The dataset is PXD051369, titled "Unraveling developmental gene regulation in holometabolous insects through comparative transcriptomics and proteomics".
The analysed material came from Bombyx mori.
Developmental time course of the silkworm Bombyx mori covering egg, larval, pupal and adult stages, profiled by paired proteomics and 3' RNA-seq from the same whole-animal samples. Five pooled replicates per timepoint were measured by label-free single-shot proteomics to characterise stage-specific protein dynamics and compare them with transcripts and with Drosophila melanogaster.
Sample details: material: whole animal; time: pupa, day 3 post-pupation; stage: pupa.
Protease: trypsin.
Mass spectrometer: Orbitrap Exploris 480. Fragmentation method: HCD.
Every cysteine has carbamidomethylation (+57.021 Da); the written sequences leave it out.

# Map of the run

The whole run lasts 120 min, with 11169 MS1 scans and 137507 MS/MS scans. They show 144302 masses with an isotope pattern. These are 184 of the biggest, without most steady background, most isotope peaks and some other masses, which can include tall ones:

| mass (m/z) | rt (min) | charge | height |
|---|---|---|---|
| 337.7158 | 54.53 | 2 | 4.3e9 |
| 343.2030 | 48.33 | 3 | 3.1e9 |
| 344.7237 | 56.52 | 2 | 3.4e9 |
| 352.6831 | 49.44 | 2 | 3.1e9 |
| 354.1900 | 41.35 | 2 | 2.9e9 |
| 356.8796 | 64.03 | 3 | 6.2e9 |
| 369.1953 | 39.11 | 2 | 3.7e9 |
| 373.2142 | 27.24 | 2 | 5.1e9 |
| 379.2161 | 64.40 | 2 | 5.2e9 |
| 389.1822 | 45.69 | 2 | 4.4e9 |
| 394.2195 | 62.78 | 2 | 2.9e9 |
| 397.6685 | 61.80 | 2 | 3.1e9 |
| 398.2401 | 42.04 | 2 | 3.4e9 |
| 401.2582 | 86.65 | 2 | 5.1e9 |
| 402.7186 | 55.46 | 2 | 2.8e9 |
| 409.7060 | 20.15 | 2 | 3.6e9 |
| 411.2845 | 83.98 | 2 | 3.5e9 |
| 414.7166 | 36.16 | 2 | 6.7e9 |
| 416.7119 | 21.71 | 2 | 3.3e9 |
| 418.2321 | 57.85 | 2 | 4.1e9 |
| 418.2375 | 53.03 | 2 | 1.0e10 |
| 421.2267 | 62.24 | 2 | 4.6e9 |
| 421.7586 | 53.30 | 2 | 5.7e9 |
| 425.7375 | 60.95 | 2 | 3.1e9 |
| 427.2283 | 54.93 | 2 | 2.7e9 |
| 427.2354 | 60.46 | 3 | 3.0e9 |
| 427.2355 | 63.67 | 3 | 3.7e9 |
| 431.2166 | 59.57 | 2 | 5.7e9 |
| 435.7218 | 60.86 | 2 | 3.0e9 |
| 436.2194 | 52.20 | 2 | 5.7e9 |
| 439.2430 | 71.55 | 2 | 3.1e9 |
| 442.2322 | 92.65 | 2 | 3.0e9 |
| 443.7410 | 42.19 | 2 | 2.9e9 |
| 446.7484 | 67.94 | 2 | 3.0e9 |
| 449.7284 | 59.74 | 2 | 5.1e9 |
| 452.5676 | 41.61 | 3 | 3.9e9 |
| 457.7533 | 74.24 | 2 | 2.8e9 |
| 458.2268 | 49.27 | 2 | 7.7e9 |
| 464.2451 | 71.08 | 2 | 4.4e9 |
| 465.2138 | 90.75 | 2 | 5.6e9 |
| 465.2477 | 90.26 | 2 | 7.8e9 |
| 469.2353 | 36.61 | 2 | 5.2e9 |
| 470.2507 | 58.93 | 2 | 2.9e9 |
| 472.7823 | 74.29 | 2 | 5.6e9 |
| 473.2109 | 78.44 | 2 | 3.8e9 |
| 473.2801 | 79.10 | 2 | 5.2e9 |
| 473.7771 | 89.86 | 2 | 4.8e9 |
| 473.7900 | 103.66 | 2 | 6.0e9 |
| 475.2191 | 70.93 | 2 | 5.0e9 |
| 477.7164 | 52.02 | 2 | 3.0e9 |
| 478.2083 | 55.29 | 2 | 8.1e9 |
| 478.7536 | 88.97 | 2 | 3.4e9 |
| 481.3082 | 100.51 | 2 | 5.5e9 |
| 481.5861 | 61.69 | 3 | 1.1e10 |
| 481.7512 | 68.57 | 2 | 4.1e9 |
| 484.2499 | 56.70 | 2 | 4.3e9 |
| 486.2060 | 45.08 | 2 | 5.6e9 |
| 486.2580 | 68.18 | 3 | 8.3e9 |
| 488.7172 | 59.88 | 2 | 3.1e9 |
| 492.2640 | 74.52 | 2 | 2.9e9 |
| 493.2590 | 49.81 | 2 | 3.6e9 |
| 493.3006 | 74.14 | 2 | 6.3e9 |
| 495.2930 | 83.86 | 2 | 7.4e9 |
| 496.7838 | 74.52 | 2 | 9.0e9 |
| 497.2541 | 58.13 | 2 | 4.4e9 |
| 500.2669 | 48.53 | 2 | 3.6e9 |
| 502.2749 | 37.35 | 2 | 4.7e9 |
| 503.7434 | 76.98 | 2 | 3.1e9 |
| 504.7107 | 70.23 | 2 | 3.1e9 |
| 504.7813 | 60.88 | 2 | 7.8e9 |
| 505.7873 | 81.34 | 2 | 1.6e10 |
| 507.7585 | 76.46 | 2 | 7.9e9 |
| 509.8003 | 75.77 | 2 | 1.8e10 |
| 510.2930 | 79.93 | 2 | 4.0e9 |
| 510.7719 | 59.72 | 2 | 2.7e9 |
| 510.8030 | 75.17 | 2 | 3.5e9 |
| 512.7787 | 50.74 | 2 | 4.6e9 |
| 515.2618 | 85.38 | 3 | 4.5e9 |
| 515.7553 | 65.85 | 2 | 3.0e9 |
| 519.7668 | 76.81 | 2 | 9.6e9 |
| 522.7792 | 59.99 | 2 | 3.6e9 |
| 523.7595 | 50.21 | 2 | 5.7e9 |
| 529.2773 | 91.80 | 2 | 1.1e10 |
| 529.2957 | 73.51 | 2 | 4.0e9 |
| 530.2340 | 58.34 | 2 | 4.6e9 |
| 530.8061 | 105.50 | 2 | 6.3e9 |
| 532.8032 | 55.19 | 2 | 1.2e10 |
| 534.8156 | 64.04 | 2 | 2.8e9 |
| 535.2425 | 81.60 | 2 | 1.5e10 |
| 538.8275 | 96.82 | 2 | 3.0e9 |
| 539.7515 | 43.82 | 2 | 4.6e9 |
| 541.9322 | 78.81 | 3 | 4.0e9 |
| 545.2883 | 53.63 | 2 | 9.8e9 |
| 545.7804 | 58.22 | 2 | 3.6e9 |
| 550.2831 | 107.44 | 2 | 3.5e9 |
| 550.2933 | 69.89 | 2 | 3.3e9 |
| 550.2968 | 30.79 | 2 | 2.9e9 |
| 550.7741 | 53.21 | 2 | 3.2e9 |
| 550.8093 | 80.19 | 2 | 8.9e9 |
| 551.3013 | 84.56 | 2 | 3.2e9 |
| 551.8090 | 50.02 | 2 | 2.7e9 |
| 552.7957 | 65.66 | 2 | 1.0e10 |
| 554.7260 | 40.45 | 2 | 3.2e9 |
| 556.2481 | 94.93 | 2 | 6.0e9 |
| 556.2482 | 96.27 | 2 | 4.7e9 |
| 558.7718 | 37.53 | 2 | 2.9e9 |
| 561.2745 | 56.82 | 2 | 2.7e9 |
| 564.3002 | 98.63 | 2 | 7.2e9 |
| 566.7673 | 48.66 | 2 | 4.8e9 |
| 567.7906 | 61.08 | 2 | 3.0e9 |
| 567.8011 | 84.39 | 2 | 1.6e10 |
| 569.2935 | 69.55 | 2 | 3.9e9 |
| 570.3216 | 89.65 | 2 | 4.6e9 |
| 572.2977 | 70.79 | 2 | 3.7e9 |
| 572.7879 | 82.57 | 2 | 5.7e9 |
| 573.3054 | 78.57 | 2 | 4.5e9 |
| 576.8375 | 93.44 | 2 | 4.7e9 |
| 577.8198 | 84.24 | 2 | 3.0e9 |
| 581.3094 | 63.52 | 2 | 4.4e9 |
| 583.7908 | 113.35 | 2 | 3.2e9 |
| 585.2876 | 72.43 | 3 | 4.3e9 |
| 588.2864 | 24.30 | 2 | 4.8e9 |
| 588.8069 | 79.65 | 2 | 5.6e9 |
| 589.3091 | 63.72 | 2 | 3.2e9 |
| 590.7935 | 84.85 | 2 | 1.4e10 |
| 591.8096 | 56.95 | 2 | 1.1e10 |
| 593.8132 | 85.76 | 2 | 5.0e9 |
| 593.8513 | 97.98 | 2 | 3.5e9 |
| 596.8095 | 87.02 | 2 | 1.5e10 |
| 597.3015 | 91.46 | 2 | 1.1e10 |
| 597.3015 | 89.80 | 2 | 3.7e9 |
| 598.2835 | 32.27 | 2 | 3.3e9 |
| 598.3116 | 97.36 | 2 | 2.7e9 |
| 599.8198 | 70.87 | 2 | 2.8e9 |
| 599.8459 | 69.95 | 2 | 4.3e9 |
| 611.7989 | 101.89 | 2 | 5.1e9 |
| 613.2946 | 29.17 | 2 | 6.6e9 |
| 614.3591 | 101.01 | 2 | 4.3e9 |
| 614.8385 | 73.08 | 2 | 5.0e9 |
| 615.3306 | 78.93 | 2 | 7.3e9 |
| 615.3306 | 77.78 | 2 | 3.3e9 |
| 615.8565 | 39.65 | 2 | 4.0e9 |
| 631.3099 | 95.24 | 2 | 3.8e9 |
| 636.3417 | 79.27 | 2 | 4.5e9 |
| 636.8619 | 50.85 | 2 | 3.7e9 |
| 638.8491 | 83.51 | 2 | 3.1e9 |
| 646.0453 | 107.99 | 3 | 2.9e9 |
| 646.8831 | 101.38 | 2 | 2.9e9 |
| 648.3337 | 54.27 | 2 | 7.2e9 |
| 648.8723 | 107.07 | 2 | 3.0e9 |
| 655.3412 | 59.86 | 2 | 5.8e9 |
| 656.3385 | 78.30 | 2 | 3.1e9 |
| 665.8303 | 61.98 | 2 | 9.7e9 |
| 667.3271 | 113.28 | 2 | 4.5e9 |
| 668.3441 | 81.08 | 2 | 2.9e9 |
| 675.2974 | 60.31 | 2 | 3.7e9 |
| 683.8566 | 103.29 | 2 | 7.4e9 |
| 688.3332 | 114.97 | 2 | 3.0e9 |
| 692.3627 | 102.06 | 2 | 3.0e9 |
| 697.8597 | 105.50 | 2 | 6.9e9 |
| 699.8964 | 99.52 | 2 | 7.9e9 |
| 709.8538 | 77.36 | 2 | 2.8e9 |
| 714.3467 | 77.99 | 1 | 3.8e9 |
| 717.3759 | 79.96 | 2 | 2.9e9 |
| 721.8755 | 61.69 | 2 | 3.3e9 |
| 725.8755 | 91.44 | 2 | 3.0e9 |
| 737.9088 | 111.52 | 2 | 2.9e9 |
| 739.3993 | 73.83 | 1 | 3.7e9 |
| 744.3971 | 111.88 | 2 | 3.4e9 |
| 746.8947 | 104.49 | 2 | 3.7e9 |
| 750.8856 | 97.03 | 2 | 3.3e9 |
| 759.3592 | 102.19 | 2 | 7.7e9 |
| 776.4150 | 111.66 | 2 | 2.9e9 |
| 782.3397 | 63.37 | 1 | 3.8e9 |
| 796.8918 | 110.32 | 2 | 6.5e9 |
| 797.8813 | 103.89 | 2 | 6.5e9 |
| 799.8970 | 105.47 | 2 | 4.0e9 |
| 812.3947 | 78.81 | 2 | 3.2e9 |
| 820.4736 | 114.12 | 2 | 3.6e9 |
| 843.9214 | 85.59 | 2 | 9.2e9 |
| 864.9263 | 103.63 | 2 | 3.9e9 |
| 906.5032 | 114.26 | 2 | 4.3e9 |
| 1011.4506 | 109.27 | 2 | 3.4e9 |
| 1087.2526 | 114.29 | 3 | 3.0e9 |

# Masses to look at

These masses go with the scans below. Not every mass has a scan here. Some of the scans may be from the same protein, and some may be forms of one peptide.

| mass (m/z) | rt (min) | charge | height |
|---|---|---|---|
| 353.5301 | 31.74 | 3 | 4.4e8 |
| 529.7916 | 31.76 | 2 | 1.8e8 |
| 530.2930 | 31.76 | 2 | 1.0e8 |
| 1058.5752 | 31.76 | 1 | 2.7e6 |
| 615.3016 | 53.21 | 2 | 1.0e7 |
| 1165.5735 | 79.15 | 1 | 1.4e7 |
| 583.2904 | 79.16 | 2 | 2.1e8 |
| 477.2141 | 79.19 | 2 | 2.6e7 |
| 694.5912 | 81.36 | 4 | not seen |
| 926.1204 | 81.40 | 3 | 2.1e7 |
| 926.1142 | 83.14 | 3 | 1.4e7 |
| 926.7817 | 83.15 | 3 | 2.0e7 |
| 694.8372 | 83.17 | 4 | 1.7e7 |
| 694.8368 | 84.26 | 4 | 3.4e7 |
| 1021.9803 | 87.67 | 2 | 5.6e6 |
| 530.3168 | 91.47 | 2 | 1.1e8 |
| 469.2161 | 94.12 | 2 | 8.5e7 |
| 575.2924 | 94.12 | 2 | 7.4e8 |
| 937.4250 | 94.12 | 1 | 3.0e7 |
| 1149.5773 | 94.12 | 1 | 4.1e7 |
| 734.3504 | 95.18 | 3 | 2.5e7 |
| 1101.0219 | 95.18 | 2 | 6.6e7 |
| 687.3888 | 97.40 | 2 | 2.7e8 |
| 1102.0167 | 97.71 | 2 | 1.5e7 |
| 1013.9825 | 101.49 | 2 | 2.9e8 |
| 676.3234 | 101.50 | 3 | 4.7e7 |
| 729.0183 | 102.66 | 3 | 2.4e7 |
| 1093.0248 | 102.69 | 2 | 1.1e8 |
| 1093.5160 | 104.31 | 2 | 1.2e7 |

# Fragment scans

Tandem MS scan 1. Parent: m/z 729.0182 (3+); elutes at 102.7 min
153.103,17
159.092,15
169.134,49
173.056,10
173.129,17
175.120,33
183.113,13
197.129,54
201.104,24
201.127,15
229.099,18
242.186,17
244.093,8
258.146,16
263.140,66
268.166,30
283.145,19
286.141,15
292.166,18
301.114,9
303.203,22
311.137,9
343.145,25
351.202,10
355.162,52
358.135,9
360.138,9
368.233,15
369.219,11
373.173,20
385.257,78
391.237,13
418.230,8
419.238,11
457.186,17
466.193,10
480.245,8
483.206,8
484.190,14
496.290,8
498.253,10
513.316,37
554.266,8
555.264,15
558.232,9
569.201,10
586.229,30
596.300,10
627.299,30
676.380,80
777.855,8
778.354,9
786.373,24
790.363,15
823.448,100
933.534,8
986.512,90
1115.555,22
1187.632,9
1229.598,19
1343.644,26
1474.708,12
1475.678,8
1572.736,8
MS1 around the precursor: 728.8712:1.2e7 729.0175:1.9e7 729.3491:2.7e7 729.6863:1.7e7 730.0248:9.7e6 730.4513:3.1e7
Annotated peaks:
175.120 y1
385.257 y3
513.316 y4
676.380 y5
823.448 y6
986.512 y7
1115.555 y8
1229.598 y9
1343.644 y10
786.373 y12++
173.056 b2
286.141 b3
373.173 b4
368.233 y3-NH3
496.290 y4-NH3
777.855 y12-NH3++
355.162 b4-H2O
596.300 b7-H2O
258.146 a3
201.104 internal-PM-CO
229.099 internal-PM
244.093 internal-NE
283.145 internal-YF-CO
311.137 internal-YF
343.145 internal-PMN
358.135 internal-NNE
457.186 internal-PMNN
586.229 internal-PMNNE
778.354 y12-NH3++ M+1
Likeliest peptide: GDISIGAPMNNEYFYQPLR
Certainty: very high
Source protein: Hemolin (A0A8R2R804)

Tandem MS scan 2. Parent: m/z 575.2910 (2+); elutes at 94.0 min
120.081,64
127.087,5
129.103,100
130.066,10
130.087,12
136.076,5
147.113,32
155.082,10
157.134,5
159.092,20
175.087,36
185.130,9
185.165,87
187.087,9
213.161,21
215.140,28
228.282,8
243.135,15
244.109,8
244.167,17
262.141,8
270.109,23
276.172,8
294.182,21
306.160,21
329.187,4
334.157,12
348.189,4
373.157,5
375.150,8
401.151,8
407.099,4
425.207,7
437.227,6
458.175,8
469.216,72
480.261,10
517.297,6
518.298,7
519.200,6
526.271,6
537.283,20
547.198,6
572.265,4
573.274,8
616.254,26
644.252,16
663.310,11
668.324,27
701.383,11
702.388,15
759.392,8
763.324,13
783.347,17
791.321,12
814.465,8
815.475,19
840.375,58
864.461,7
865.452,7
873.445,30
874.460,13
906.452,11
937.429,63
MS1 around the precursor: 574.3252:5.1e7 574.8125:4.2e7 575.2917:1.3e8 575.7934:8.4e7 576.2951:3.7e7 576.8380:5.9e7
Annotated peaks:
147.113 y1
294.182 y2
480.261 y3
537.283 y4
668.324 y5
783.347 y6
840.375 y7
937.429 y8
469.216 y8++
213.161 b2
129.103 y1-H2O
130.087 y1-NH3
276.172 y2-H2O
185.165 a2
127.087 internal-PG-CO
155.082 internal-PG
244.109 internal-GW
270.109 internal-PGD
306.160 internal-WF-CO
334.157 internal-WF
375.150 internal-MGW
401.151 internal-PGDM
458.175 internal-PGDMG
644.252 internal-PGDMGW
120.081 imm(F)
159.092 imm(W)
Likeliest peptide: IVPGDMGWFK
Certainty: very high
Source protein: Hemolin (A0A8R2R804)

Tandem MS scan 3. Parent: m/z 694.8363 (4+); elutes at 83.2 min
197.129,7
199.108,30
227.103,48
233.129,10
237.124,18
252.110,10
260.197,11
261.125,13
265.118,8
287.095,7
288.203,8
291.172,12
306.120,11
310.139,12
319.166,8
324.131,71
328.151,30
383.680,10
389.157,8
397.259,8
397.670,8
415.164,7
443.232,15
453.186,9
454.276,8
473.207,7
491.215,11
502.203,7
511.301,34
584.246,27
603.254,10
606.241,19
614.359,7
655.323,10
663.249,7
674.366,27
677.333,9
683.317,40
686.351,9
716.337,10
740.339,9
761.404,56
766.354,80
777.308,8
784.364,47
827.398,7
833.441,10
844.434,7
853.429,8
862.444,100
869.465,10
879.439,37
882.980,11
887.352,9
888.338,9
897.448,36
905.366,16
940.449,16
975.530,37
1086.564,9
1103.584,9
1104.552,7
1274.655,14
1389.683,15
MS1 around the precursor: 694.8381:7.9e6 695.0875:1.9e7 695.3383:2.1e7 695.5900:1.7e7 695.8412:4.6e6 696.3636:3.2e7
Annotated peaks:
260.197 y2
397.259 y3
454.276 y4
511.301 y5
674.366 y6
761.404 y7
862.444 y8
975.530 y9
1103.584 y10
1274.655 y12
1389.683 y13
827.398 y15++
940.449 y17++
324.131 b3
584.246 b5
683.317 b6
784.364 b7
897.448 b8
844.434 y8-H2O
1086.564 y10-NH3
306.120 b3-H2O
766.354 b7-H2O
383.680 b7-H2O++
879.439 b8-H2O
655.323 a6
199.108 internal-PE-CO
227.103 internal-PE
233.129 internal-PY-CO
237.124 internal-TY-CO
252.110 internal-GGH
261.125 internal-PY
265.118 internal-TY
310.139 internal-PET-H2O
328.151 internal-PET
491.215 internal-PETY
606.241 internal-PETYN(deam)
Likeliest peptide: DAHPYVTLPETYN(deam)GNQLTSYGGHIK
Certainty: high
Source protein: Hemolin (A0A8R2R804)

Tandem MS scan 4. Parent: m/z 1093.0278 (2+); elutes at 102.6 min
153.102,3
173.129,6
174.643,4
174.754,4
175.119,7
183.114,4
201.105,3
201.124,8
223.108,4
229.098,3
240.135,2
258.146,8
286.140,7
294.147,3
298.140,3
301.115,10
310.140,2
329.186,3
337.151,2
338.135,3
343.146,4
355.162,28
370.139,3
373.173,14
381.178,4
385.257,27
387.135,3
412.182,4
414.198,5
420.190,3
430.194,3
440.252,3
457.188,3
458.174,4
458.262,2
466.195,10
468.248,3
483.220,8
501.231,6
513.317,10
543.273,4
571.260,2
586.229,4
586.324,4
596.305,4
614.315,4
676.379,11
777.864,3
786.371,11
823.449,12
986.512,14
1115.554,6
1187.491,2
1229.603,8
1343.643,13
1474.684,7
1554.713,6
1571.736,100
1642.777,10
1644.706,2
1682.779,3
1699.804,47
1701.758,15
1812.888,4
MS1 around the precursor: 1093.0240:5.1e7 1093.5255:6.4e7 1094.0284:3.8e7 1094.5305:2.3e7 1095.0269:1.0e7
The same neutral mass as scan 1, at another charge and at about the same time. Shared peaks include scan 1's y4, y5, y6, y7, y8, y9, y10 and y12++.
Annotated peaks:
175.119 y1
385.257 y3
513.317 y4
676.379 y5
823.449 y6
986.512 y7
1115.554 y8
1229.603 y9
1343.643 y10
1474.684 y11
1571.736 y12
786.371 y12++
1642.777 y13
1699.804 y14
1812.888 y15
286.140 b3
373.173 b4
543.273 b6
614.315 b7
1554.713 y12-NH3
777.864 y12-NH3++
1682.779 y14-NH3
355.162 b4-H2O
468.248 b5-H2O
596.305 b7-H2O
258.146 a3
586.324 a7
173.129 internal-IS-CO
183.114 internal-IS-H2O
201.124 internal-IS
329.186 internal-SIGA
343.146 internal-PMN
457.188 internal-PMNN
586.229 internal-PMNNE
Likeliest peptide: GDISIGAPMNNEYFYQPLR
Certainty: very high
Source protein: Hemolin (A0A8R2R804)

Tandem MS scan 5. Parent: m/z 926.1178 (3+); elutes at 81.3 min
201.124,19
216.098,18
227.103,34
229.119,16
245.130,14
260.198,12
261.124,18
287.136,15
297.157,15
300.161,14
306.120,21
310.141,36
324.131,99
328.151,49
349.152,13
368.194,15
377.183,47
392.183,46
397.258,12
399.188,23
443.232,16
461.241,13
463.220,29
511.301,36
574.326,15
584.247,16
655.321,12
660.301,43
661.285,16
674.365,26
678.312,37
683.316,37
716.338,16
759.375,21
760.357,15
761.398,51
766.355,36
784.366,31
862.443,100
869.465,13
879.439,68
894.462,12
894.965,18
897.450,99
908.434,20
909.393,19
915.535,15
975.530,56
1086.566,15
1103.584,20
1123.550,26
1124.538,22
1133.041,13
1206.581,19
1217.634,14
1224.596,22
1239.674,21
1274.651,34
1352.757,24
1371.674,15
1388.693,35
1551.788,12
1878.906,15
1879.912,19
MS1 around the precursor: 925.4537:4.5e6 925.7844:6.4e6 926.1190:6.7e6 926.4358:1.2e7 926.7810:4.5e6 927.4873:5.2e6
Annotated peaks:
260.198 y2
397.258 y3
511.301 y5
674.365 y6
761.398 y7
862.443 y8
975.530 y9
1103.584 y10
1217.634 y11
1274.651 y12
1388.693 y13
1878.906 y17
324.131 b3
584.247 b5
683.316 b6
784.366 b7
897.450 b8
1123.550 b10
1224.596 b11
1133.041 b20++
1086.566 y10-NH3
1371.674 y13-NH3
306.120 b3-H2O
766.355 b7-H2O
879.439 b8-H2O
1206.581 b11-H2O
655.321 a6
201.124 internal-VT
227.103 internal-PE
261.124 internal-PY
310.141 internal-PET-H2O
328.151 internal-PET
461.241 internal-PYVT
574.326 internal-PYVTL
1879.912 y17 M+1
Likeliest peptide: DAHPYVTLPETYNGNQLTSYGGHIK selected as M+1
Certainty: very high
Source protein: Hemolin (A0A8R2R804)

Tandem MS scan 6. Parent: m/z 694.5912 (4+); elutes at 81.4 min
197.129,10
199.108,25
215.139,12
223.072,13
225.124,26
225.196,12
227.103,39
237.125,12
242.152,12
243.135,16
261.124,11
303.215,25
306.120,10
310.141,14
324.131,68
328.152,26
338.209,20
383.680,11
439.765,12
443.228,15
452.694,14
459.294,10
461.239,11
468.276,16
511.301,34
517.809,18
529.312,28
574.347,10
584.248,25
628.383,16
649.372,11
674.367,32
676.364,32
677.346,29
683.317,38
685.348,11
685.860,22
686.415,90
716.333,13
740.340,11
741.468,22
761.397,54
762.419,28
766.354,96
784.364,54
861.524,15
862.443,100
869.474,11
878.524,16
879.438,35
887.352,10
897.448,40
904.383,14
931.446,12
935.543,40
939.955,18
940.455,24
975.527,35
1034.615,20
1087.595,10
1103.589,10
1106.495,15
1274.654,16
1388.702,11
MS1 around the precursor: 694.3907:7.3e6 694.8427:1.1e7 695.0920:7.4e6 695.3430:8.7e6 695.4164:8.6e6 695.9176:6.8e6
Against scan 3, this peptide measures about 0.98 Da lighter. Shared peaks include scan 3's b8, y5, y6, y7, y8, y9, y10 and y12. Moved by the same mass, divided by the ion's charge: scan 3's y13 to 1388.702, y17++ to 939.955.
Annotated peaks:
511.301 y5
674.367 y6
761.397 y7
862.443 y8
975.527 y9
1103.589 y10
1274.654 y12
1388.702 y13
939.955 y17++
324.131 b3
584.248 b5
683.317 b6
784.364 b7
897.448 b8
931.446 y17-NH3++
306.120 b3-H2O
766.354 b7-H2O
383.680 b7-H2O++
879.438 b8-H2O
197.129 internal-TL-H2O
199.108 internal-PE-CO
215.139 internal-TL
227.103 internal-PE
242.152 internal-QL
261.124 internal-PY
310.141 internal-PET-H2O
328.152 internal-PET
461.239 internal-PYVT
940.455 y17++ M+1
Likeliest peptide: DAHPYVTLPETYNGNQLTSYGGHIK
Certainty: very high
Source protein: Hemolin (A0A8R2R804)

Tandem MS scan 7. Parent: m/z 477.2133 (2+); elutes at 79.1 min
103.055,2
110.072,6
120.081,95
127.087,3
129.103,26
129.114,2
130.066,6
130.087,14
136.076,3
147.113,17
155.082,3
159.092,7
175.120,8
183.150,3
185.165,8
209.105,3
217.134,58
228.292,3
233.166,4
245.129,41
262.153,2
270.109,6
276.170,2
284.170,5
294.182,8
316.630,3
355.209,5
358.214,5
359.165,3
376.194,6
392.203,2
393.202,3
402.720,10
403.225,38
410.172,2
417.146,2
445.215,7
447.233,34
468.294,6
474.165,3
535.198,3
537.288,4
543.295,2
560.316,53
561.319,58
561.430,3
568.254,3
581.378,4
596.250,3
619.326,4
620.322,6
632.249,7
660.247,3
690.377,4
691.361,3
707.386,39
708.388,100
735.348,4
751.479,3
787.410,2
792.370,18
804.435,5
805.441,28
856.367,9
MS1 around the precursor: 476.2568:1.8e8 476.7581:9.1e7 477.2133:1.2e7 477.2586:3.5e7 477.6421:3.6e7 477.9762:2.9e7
Compared with scan 2, the neutral mass is about 196.16 Da lighter. The peaks in common include that scan's y1, y2 and y4.
Annotated peaks:
147.113 y1
294.182 y2
537.288 y4
856.367 y7
155.082 b2
270.109 b3
417.146 b4
474.165 b5
660.247 b6
129.103 y1-H2O
130.087 y1-NH3
276.170 y2-H2O
620.322 y5-CH4SO
735.348 y6-CH4SO
792.370 y7-CH4SO
596.250 b6-CH4SO
127.087 a2
632.249 a6
445.215 p-CH4SO++
120.081 imm(F)
159.092 imm(W)
Likeliest peptide: PGDM(ox)GWFK
Certainty: high
Source protein: Hemolin (A0A8R2R804)

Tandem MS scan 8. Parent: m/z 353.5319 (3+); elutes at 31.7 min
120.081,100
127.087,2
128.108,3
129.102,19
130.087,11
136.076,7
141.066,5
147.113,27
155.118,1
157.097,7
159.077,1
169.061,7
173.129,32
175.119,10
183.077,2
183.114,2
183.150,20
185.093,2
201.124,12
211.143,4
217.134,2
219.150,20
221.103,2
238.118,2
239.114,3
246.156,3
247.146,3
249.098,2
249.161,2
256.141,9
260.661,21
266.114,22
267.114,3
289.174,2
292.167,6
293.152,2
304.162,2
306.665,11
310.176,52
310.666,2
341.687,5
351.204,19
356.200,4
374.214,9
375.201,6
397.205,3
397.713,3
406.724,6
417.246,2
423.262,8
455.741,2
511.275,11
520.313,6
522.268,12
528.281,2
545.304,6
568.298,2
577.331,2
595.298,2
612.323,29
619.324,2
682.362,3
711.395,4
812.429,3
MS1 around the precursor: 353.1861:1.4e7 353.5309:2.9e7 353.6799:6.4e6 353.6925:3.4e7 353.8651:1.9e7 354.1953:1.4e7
Annotated peaks:
175.119 y1
246.156 y2
374.214 y3
511.275 y4
256.141 y4++
612.323 y5
306.665 y5++
711.395 y6
356.200 y6++
406.724 y7++
247.146 b2
595.298 y5-NH3
219.150 a2
120.081 imm(F)
Likeliest peptide: FVTVTHQAR
Certainty: very high
Source protein: Hemolin (A0A8R2R804)

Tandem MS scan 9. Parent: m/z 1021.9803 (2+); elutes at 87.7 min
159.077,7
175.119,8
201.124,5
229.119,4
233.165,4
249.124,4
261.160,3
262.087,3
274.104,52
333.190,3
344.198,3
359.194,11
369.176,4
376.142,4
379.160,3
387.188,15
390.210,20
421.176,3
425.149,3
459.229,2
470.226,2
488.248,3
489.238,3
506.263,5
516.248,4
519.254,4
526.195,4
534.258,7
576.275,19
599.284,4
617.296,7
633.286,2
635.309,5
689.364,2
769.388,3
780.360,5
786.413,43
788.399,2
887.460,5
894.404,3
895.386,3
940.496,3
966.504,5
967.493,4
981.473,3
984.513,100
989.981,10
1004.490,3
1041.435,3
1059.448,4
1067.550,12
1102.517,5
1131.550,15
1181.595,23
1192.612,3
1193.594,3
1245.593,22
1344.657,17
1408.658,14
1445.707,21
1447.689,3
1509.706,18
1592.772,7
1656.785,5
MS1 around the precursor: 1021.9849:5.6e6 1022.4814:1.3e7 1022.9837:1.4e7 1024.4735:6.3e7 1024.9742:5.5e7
Annotated peaks:
175.119 y1
333.190 y3
390.210 y4
519.254 y5
576.275 y6
689.364 y7
786.413 y8
887.460 y9
984.513 y10
1131.550 y11
1245.593 y12
1408.658 y13
1509.706 y14
1656.785 y15
159.077 b2
274.104 b3
387.188 b4
534.258 b5
635.309 b6
1059.448 b9
769.388 y8-NH3
966.504 y10-H2O
967.493 y10-NH3
1067.550 y11-CH4SO
1181.595 y12-CH4SO
1344.657 y13-CH4SO
1445.707 y14-CH4SO
1592.772 y15-CH4SO
369.176 b4-H2O
516.248 b5-H2O
617.296 b6-H2O
780.360 b7-H2O
894.404 b8-H2O
895.386 b8-NH3
1041.435 b9-H2O
359.194 a4
506.263 a5
989.981 p-CH4SO++
201.124 internal-DL-CO
229.119 internal-DL
233.165 internal-LF-CO
249.124 internal-FT
261.160 internal-LF
262.087 internal-NM(ox)
379.160 internal-TYN
425.149 internal-YNM(ox)
526.195 internal-TYNM(ox)
Likeliest peptide: SADLFTYNM(ox)PTPLGEGGTR
Certainty: very high
Source protein: Hemolin (A0A8R2R804)

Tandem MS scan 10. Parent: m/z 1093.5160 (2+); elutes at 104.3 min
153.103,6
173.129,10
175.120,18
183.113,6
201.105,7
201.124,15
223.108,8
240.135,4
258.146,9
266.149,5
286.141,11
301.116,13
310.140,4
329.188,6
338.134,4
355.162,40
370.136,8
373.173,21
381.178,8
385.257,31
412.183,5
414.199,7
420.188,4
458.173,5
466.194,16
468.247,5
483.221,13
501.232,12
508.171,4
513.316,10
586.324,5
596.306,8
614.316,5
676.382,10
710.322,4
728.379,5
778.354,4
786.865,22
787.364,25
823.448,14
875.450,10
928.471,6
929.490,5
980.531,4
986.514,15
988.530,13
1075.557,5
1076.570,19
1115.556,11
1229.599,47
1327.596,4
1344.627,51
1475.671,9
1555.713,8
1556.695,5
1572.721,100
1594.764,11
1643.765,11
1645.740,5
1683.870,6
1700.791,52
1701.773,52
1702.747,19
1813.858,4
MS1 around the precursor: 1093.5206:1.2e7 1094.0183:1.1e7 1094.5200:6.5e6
Against scan 4, the neutral mass is about 0.98 Da heavier. Shared peaks include that scan's y1, y3, y4, y5, y6, y7, y8 and y9. Moved by the same mass, divided by the ion's charge: scan 4's y10 to 1344.627, y11 to 1475.671, y12 to 1572.721, y12++ to 786.865, y13 to 1643.765.
Annotated peaks:
175.120 y1
385.257 y3
513.316 y4
676.382 y5
823.448 y6
986.514 y7
1115.556 y8
1229.599 y9
1344.627 y10
1475.671 y11
1572.721 y12
786.865 y12++
1643.765 y13
1700.791 y14
1813.858 y15
286.141 b3
373.173 b4
614.316 b7
1327.596 y10-NH3
778.354 y12-NH3++
355.162 b4-H2O
468.247 b5-H2O
596.306 b7-H2O
258.146 a3
586.324 a7
173.129 internal-IS-CO
183.113 internal-IS-H2O
201.124 internal-IS
458.173 internal-PMN(deam)N
787.364 y12++ M+1
Likeliest peptide: GDISIGAPMN(deam)NEYFYQPLR
Certainty: very high
Source protein: Hemolin (A0A8R2R804)

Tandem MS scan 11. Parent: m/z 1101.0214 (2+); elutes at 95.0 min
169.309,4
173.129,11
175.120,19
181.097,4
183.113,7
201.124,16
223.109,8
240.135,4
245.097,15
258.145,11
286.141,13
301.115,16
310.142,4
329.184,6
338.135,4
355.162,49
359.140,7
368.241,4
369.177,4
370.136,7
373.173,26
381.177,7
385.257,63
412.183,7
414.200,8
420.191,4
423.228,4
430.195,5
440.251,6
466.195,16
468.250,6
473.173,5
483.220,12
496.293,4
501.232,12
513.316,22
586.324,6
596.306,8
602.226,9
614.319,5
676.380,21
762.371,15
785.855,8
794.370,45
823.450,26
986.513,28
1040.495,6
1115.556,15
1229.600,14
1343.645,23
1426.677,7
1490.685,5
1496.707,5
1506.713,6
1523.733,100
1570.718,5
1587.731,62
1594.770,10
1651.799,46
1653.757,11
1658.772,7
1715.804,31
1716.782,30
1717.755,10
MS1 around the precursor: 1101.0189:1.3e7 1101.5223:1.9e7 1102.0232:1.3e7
Relative to scan 4, this peptide measures about 15.99 Da heavier. Shared peaks include that scan's y3, y4, y5, y6, y7, y8, y9 and y10. Moved by the same mass, divided by the ion's charge: scan 4's y11 to 1490.685, y12 to 1587.731, y12++ to 794.370, y13 to 1658.772, y14 to 1715.804.
Annotated peaks:
175.120 y1
385.257 y3
513.316 y4
676.380 y5
823.450 y6
986.513 y7
1115.556 y8
1229.600 y9
1343.645 y10
1490.685 y11
1587.731 y12
794.370 y12++
1658.772 y13
1715.804 y14
286.141 b3
373.173 b4
614.319 b7
496.293 y4-NH3
1426.677 y11-CH4SO
1523.733 y12-CH4SO
1570.718 y12-NH3
762.371 y12-CH4SO++
785.855 y12-NH3++
1594.770 y13-CH4SO
1651.799 y14-CH4SO
355.162 b4-H2O
468.250 b5-H2O
596.306 b7-H2O
258.145 a3
586.324 a7
173.129 internal-IS-CO
183.113 internal-IS-H2O
201.124 internal-IS
245.097 internal-PM(ox)
329.184 internal-SIGA
359.140 internal-PM(ox)N
602.226 internal-PM(ox)NNE
Likeliest peptide: GDISIGAPM(ox)NNEYFYQPLR
Certainty: very high
Source protein: Hemolin (A0A8R2R804)

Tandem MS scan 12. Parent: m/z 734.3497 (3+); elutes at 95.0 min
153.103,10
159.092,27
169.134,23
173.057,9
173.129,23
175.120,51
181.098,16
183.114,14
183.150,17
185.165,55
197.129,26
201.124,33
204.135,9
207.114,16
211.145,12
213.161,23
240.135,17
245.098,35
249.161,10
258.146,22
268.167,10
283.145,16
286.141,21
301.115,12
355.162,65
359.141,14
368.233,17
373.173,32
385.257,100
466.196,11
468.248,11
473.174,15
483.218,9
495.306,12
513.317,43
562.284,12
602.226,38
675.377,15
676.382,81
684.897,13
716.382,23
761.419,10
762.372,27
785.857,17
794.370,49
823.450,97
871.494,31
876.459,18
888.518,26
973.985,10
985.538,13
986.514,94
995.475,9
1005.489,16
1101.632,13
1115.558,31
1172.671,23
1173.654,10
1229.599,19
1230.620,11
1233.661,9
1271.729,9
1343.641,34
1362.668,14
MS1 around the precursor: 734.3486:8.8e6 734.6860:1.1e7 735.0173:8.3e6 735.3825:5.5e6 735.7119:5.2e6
Same neutral mass as scan 11, at another charge and at about the same time. The peaks in common include scan 11's y4, y5, y6, y7, y8, y9, y10 and y12++.
Annotated peaks:
175.120 y1
385.257 y3
513.317 y4
676.382 y5
823.450 y6
986.514 y7
1115.558 y8
1229.599 y9
1343.641 y10
794.370 y12++
173.057 b2
286.141 b3
373.173 b4
368.233 y3-NH3
495.306 y4-H2O
762.372 y12-CH4SO++
785.857 y12-NH3++
355.162 b4-H2O
468.248 b5-H2O
258.146 a3
173.129 internal-IS-CO
183.114 internal-IS-H2O
183.150 internal-PL-CO
201.124 internal-IS
211.145 internal-PL
245.098 internal-PM(ox)
359.141 internal-PM(ox)N
602.226 internal-PM(ox)NNE
Likeliest peptide: GDISIGAPM(ox)NNEYFYQPLR
Certainty: very high
Source protein: Hemolin (A0A8R2R804)

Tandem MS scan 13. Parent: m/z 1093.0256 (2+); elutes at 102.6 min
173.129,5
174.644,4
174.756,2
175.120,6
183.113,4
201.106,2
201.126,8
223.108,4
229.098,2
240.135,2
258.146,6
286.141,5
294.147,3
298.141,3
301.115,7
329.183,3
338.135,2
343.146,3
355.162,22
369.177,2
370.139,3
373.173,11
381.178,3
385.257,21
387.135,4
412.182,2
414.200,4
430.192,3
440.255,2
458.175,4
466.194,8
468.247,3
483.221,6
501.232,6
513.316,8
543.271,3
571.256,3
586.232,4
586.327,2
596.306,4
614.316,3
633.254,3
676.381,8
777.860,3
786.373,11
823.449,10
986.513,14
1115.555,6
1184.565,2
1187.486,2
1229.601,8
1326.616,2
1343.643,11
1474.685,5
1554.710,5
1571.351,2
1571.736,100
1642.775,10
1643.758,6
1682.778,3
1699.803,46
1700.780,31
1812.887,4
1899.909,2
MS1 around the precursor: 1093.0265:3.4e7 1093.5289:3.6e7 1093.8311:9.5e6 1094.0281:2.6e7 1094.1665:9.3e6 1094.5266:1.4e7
Same neutral mass as scan 1, in a different charge state and at about the same time. Shared peaks include scan 1's y4, y5, y6, y7, y8, y9, y10 and y12++.
Annotated peaks:
175.120 y1
385.257 y3
513.316 y4
676.381 y5
823.449 y6
986.513 y7
1115.555 y8
1229.601 y9
1343.643 y10
1474.685 y11
1571.736 y12
786.373 y12++
1642.775 y13
1699.803 y14
1812.887 y15
1899.909 y16
286.141 b3
373.173 b4
614.316 b7
1326.616 y10-NH3
1554.710 y12-NH3
777.860 y12-NH3++
1682.778 y14-NH3
355.162 b4-H2O
468.247 b5-H2O
596.306 b7-H2O
258.146 a3
173.129 internal-IS-CO
183.113 internal-IS-H2O
201.126 internal-IS
329.183 internal-SIGA
343.146 internal-PMN
586.232 internal-PMNNE
Likeliest peptide: GDISIGAPMNNEYFYQPLR
Certainty: very high
Source protein: Hemolin (A0A8R2R804)

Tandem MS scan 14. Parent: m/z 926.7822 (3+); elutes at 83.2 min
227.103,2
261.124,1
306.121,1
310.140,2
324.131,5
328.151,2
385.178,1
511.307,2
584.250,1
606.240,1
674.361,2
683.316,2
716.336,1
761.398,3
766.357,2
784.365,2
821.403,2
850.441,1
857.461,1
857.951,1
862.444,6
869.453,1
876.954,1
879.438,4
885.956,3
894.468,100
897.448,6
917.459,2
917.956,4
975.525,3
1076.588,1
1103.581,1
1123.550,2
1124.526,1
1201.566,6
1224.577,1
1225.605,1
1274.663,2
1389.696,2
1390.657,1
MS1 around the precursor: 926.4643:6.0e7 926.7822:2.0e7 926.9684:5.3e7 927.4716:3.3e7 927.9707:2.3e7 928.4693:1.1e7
Annotated peaks:
511.307 y5
674.361 y6
761.398 y7
862.444 y8
975.525 y9
1103.581 y10
1274.663 y12
1389.696 y13
324.131 b3
584.250 b5
683.316 b6
784.365 b7
897.448 b8
1123.550 b10
1224.577 b11
306.121 b3-H2O
766.357 b7-H2O
879.438 b8-H2O
1124.526 b20-H2O++
869.453 a8
310.140 internal-PET-H2O
328.151 internal-PET
606.240 internal-PETYN(deam)
Likeliest peptide: DAHPYVTLPETYN(deam)GNQLTSYGGHIK selected as M+2
Certainty: high
Source protein: Hemolin (A0A8R2R804)

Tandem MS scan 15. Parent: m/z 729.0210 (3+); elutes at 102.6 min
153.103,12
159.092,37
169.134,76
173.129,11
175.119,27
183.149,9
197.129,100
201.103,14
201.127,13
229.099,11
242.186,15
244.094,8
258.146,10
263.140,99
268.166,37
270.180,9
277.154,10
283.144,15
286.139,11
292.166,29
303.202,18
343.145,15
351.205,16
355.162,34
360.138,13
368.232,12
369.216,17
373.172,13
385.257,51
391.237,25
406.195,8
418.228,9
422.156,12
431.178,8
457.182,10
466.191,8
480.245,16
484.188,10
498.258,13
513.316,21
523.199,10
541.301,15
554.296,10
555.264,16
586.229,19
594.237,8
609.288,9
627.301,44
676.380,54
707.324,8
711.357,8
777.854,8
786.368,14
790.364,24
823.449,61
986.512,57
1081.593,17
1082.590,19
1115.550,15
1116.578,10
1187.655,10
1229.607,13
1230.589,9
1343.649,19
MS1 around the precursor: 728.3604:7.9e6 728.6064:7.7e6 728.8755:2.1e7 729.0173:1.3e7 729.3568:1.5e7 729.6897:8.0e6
The same neutral mass as scan 4, in a different charge state and at about the same time. Shared peaks include scan 4's y4, y5, y6, y7, y8, y9, y10 and y12++.
Annotated peaks:
175.119 y1
385.257 y3
513.316 y4
676.380 y5
823.449 y6
986.512 y7
1115.550 y8
1229.607 y9
1343.649 y10
786.368 y12++
286.139 b3
373.172 b4
368.232 y3-NH3
777.854 y12-NH3++
355.162 b4-H2O
258.146 a3
343.145 internal-PMN
586.229 internal-PMNNE
Likeliest peptide: GDISIGAPMNNEYFYQPLR
Certainty: very high
Source protein: Hemolin (A0A8R2R804)

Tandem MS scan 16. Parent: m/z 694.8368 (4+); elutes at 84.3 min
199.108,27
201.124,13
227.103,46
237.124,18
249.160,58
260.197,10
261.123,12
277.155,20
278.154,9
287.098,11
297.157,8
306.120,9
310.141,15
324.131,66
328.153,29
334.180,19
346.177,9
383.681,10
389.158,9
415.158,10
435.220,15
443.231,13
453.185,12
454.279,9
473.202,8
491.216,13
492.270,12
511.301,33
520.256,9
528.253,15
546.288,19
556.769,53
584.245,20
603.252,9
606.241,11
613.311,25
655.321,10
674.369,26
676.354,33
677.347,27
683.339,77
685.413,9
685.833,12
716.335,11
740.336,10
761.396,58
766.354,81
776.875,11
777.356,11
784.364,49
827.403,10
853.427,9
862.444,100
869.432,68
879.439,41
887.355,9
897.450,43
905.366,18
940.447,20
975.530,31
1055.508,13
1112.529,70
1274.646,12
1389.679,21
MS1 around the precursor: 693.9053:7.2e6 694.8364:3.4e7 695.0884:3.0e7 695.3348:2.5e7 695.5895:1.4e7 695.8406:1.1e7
The same precursor as scan 3. Recurring here: that scan's y6, y7, y8, y9, y12, y13, y15++ and y17++.
Annotated peaks:
260.197 y2
454.279 y4
511.301 y5
674.369 y6
761.396 y7
862.444 y8
975.530 y9
1274.646 y12
1389.679 y13
776.875 y14++
827.403 y15++
940.447 y17++
324.131 b3
584.245 b5
784.364 b7
897.450 b8
306.120 b3-H2O
766.354 b7-H2O
383.681 b7-H2O++
879.439 b8-H2O
199.108 internal-PE-CO
201.124 internal-VT
227.103 internal-PE
261.123 internal-PY
287.098 internal-N(deam)GN
310.141 internal-PET-H2O
328.153 internal-PET
415.158 internal-N(deam)GNQ
491.216 internal-PETY
606.241 internal-PETYN(deam)
Likeliest peptide: DAHPYVTLPETYN(deam)GNQLTSYGGHIK
Certainty: high
Source protein: Hemolin (A0A8R2R804)

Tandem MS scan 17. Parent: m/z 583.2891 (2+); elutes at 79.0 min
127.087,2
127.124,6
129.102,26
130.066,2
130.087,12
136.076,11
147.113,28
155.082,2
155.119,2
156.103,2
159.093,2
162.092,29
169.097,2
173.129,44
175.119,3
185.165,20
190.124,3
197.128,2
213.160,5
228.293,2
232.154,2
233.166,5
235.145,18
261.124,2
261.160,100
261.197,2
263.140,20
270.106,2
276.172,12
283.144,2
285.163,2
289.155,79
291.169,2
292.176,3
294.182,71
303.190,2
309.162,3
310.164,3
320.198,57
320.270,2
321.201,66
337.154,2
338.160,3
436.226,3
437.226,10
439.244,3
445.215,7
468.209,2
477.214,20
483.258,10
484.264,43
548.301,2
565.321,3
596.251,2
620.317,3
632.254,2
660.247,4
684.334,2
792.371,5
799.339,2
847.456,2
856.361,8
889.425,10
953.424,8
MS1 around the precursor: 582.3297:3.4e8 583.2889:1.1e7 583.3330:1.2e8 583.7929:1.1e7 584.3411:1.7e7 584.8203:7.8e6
Compared with scan 2, this peptide measures about 16.00 Da heavier. The peaks in common include that scan's b2, y1 and y2. Shifted by that mass, divided by the ion's charge: scan 2's y6 to 799.339, y7 to 856.361, y8 to 953.424, y8++ to 477.214.
Annotated peaks:
147.113 y1
294.182 y2
799.339 y6
856.361 y7
953.424 y8
477.214 y8++
213.160 b2
129.102 y1-H2O
130.087 y1-NH3
276.172 y2-H2O
620.317 y5-CH4SO
792.371 y7-CH4SO
889.425 y8-CH4SO
445.215 y8-CH4SO++
468.209 y8-H2O++
185.165 a2
660.247 internal-PGDM(ox)GW
159.093 imm(W)
Likeliest peptide: IVPGDM(ox)GWFK
Certainty: very high
Source protein: Hemolin (A0A8R2R804)

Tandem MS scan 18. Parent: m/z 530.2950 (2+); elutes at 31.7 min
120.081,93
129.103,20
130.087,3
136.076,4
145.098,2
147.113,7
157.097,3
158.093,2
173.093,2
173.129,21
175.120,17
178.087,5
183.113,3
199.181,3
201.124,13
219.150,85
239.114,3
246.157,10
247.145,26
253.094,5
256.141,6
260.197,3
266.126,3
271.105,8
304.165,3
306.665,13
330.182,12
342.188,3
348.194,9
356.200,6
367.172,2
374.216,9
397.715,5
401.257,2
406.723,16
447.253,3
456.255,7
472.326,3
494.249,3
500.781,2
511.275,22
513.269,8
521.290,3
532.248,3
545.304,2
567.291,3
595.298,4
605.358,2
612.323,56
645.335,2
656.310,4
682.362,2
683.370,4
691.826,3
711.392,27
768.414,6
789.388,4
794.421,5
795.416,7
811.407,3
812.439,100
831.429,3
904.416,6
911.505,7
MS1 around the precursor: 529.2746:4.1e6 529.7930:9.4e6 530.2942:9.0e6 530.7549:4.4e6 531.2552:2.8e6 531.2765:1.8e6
Annotated peaks:
175.120 y1
246.157 y2
374.216 y3
511.275 y4
256.141 y4++
612.323 y5
306.665 y5++
711.392 y6
356.200 y6++
812.439 y7
406.723 y7++
911.505 y8
456.255 y8++
247.145 b2
348.194 b3
158.093 y1-NH3
494.249 y4-NH3
595.298 y5-NH3
794.421 y7-H2O
397.715 y7-H2O++
330.182 b3-H2O
795.416 b7-H2O
219.150 a2
173.129 internal-VT-CO
183.113 internal-VT-H2O
201.124 internal-VT
239.114 internal-TH
266.126 internal-HQ
367.172 internal-THQ
120.081 imm(F)
Likeliest peptide: FVTVTHQAR selected as M+1
Certainty: very high
Source protein: Hemolin (A0A8R2R804)

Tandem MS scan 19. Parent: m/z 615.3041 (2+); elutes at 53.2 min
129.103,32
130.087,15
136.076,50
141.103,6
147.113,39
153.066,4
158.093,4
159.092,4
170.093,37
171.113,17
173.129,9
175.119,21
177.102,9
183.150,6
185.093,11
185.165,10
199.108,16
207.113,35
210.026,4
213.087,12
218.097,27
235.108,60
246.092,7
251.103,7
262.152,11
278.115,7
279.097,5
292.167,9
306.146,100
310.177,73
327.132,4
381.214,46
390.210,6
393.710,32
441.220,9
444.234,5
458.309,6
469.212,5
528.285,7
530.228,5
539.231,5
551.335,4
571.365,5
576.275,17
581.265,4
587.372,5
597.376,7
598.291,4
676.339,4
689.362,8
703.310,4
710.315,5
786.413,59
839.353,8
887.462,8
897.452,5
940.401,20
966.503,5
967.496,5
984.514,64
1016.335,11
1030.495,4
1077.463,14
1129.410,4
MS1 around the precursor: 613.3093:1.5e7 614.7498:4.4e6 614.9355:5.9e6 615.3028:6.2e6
Compared with scan 9, the neutral mass is about 813.35 Da lighter. The peaks in common include that scan's y1, y4, y6, y7, y8, y9 and y10. Shifted by that mass: scan 9's b9 to 246.092 (b2 here).
Annotated peaks:
175.119 y1
390.210 y4
576.275 y6
689.362 y7
786.413 y8
393.710 y8++
887.462 y9
444.234 y9++
984.514 y10
246.092 b2
158.093 y1-NH3
966.503 y10-H2O
967.496 y10-NH3
218.097 a2
Likeliest peptide: NMPTPLGEGGTR
Certainty: very high
Source protein: Hemolin (A0A8R2R804)

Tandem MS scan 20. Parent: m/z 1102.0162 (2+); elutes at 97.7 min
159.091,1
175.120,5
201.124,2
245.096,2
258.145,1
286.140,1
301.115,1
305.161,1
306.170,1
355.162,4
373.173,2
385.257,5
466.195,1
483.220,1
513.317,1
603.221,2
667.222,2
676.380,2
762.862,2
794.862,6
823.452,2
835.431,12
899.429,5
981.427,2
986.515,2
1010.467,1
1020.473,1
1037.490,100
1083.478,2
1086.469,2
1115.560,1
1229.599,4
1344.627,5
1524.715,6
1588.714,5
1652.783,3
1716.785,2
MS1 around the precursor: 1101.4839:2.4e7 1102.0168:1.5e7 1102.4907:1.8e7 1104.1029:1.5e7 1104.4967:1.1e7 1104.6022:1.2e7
Annotated peaks:
175.120 y1
385.257 y3
513.317 y4
676.380 y5
823.452 y6
986.515 y7
1115.560 y8
1229.599 y9
1344.627 y10
1588.714 y12
794.862 y12++
1716.785 y14
286.140 b3
373.173 b4
1524.715 y12-CH4SO
762.862 y12-CH4SO++
1652.783 y14-CH4SO
355.162 b4-H2O
258.145 a3
Likeliest peptide: GDISIGAPM(ox)N(deam)NEYFYQPLR selected as M+1
Certainty: high
Source protein: Hemolin (A0A8R2R804)

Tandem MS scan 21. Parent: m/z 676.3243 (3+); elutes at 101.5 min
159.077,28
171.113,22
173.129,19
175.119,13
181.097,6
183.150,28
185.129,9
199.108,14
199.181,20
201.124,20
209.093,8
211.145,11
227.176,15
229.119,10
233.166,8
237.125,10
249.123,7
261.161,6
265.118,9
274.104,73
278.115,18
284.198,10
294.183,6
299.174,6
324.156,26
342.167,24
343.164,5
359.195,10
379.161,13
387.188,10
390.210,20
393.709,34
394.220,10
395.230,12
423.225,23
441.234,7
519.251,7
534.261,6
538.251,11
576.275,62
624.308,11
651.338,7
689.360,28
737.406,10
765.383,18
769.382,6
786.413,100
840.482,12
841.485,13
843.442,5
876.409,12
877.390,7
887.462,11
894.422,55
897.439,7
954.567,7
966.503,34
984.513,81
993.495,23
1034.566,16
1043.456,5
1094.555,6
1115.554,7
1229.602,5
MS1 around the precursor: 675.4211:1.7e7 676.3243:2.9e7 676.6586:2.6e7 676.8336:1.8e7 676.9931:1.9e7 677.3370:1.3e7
Relative to scan 9, the neutral mass is about 15.99 Da lighter. The peaks in common include that scan's y1, y4, y5, y6, y7, y8, y9 and y10. Shifted by that mass: scan 9's b9 to 1043.456, y11 to 1115.554, y12 to 1229.602.
Annotated peaks:
175.119 y1
390.210 y4
519.251 y5
576.275 y6
689.360 y7
786.413 y8
393.709 y8++
887.462 y9
984.513 y10
1115.554 y11
1229.602 y12
159.077 b2
274.104 b3
387.188 b4
534.261 b5
1043.456 b9
769.382 y8-NH3
966.503 y10-H2O
359.195 a4
171.113 internal-LG
181.097 internal-PT-H2O
183.150 internal-PL-CO
199.108 internal-PT
201.124 internal-DL-CO
211.145 internal-PL
229.119 internal-DL
233.166 internal-LF-CO
237.125 internal-TY-CO
249.123 internal-FT
261.161 internal-LF
265.118 internal-TY
278.115 internal-YN
379.161 internal-TYN
Likeliest peptide: SADLFTYNMPTPLGEGGTR
Certainty: very high
Source protein: Hemolin (A0A8R2R804)

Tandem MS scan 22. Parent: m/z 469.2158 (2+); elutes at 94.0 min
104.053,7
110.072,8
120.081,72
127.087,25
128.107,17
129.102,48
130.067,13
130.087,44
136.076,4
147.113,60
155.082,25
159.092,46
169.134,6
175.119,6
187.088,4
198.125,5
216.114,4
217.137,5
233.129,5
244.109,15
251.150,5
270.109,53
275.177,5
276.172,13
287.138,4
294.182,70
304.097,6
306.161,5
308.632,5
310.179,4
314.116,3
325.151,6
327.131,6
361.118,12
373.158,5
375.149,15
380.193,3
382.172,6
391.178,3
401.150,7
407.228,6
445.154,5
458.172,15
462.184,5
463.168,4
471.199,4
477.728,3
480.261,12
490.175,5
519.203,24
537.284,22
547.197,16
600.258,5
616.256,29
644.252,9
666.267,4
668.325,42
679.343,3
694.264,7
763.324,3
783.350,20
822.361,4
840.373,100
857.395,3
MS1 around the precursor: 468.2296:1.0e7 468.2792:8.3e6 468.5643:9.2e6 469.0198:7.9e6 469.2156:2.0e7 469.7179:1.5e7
Against scan 7, the neutral mass is about 16.00 Da lighter. The peaks in common include that scan's b2, b3, y1, y2 and y4. Moved by the same mass: that scan's b4 to 401.150, b5 to 458.172, b6 to 644.252, y7 to 840.373.
Annotated peaks:
147.113 y1
294.182 y2
480.261 y3
537.284 y4
668.325 y5
783.350 y6
840.373 y7
155.082 b2
270.109 b3
401.150 b4
458.172 b5
644.252 b6
129.102 y1-H2O
130.087 y1-NH3
276.172 y2-H2O
822.361 y7-H2O
127.087 a2
373.158 a4
616.256 a6
216.114 internal-GW-CO
244.109 internal-GW
304.097 internal-GDM
361.118 internal-GDMG
375.149 internal-MGW
391.178 internal-GWF
490.175 internal-DMGW
104.053 imm(M)
120.081 imm(F)
159.092 imm(W)
Likeliest peptide: PGDMGWFK
Certainty: very high
Source protein: Hemolin (A0A8R2R804)

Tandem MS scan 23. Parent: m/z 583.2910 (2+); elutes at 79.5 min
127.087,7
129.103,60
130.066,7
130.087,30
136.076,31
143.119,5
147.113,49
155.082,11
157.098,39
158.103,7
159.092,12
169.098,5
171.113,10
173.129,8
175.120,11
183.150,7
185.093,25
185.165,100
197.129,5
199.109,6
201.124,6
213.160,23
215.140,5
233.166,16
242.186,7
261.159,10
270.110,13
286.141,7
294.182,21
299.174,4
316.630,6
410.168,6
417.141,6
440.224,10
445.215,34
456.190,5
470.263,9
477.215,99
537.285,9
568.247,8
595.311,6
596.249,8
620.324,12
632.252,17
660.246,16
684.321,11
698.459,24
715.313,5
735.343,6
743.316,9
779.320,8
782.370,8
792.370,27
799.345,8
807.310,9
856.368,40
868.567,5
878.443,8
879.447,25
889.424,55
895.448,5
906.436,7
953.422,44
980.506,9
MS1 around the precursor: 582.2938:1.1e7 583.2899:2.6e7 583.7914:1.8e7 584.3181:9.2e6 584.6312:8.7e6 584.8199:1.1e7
The same precursor as scan 17. The peaks in common include scan 17's b2, y1, y2, y6, y7, y8 and y8++.
Annotated peaks:
147.113 y1
294.182 y2
537.285 y4
684.321 y5
799.345 y6
856.368 y7
953.422 y8
477.215 y8++
213.160 b2
129.103 y1-H2O
130.087 y1-NH3
620.324 y5-CH4SO
792.370 y7-CH4SO
889.424 y8-CH4SO
445.215 y8-CH4SO++
185.165 a2
127.087 internal-PG-CO
155.082 internal-PG
197.129 internal-VP
270.110 internal-PGD
660.246 internal-PGDM(ox)GW
159.092 imm(W)
Likeliest peptide: IVPGDM(ox)GWFK
Certainty: very high
Source protein: Hemolin (A0A8R2R804)

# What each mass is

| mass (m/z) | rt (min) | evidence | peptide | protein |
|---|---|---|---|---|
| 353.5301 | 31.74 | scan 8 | FVTVTHQAR | Hemolin (A0A8R2R804) |
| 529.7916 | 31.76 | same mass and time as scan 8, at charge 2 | FVTVTHQAR | Hemolin (A0A8R2R804) |
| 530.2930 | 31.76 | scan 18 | FVTVTHQAR selected as M+1 | Hemolin (A0A8R2R804) |
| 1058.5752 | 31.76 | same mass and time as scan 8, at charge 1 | FVTVTHQAR | Hemolin (A0A8R2R804) |
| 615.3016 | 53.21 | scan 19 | NMPTPLGEGGTR | Hemolin (A0A8R2R804) |
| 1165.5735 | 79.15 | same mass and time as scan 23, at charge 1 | IVPGDM(ox)GWFK | Hemolin (A0A8R2R804) |
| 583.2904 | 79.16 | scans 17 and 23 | IVPGDM(ox)GWFK | Hemolin (A0A8R2R804) |
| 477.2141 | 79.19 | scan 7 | PGDM(ox)GWFK | Hemolin (A0A8R2R804) |
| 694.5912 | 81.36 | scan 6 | DAHPYVTLPETYNGNQLTSYGGHIK | Hemolin (A0A8R2R804) |
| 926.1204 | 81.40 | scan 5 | DAHPYVTLPETYNGNQLTSYGGHIK selected as M+1 | Hemolin (A0A8R2R804) |
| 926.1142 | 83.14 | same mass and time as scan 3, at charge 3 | DAHPYVTLPETYN(deam)GNQLTSYGGHIK | Hemolin (A0A8R2R804) |
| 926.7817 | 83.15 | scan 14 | DAHPYVTLPETYN(deam)GNQLTSYGGHIK selected as M+2 | Hemolin (A0A8R2R804) |
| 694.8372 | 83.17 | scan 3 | DAHPYVTLPETYN(deam)GNQLTSYGGHIK | Hemolin (A0A8R2R804) |
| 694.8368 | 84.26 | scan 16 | DAHPYVTLPETYN(deam)GNQLTSYGGHIK | Hemolin (A0A8R2R804) |
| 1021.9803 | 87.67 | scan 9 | SADLFTYNM(ox)PTPLGEGGTR | Hemolin (A0A8R2R804) |
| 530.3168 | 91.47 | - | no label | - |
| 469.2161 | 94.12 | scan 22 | PGDMGWFK | Hemolin (A0A8R2R804) |
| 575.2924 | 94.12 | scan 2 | IVPGDMGWFK | Hemolin (A0A8R2R804) |
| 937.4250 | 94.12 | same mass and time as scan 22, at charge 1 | PGDMGWFK | Hemolin (A0A8R2R804) |
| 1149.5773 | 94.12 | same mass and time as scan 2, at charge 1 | IVPGDMGWFK | Hemolin (A0A8R2R804) |
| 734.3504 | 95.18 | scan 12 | GDISIGAPM(ox)NNEYFYQPLR | Hemolin (A0A8R2R804) |
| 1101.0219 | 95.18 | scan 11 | GDISIGAPM(ox)NNEYFYQPLR | Hemolin (A0A8R2R804) |
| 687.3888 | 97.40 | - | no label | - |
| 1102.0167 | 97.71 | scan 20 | GDISIGAPM(ox)N(deam)NEYFYQPLR selected as M+1 | Hemolin (A0A8R2R804) |
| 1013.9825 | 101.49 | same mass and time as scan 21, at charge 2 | SADLFTYNMPTPLGEGGTR | Hemolin (A0A8R2R804) |
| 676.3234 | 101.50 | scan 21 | SADLFTYNMPTPLGEGGTR | Hemolin (A0A8R2R804) |
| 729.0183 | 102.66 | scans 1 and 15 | GDISIGAPMNNEYFYQPLR | Hemolin (A0A8R2R804) |
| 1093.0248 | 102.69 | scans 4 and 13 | GDISIGAPMNNEYFYQPLR | Hemolin (A0A8R2R804) |
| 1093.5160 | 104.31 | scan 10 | GDISIGAPMN(deam)NEYFYQPLR | Hemolin (A0A8R2R804) |

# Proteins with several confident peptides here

- Scans 1, 2, 3, 4, 5, 6, 7, 8, 9, 10, 11, 12, 13, 14, 15, 16, 17, 18, 19, 20, 21, 22 and 23: 7 peptides of Hemolin (A0A8R2R804). These scans cover residues 1429-1475 and 1483-1517 of its 4228 residues.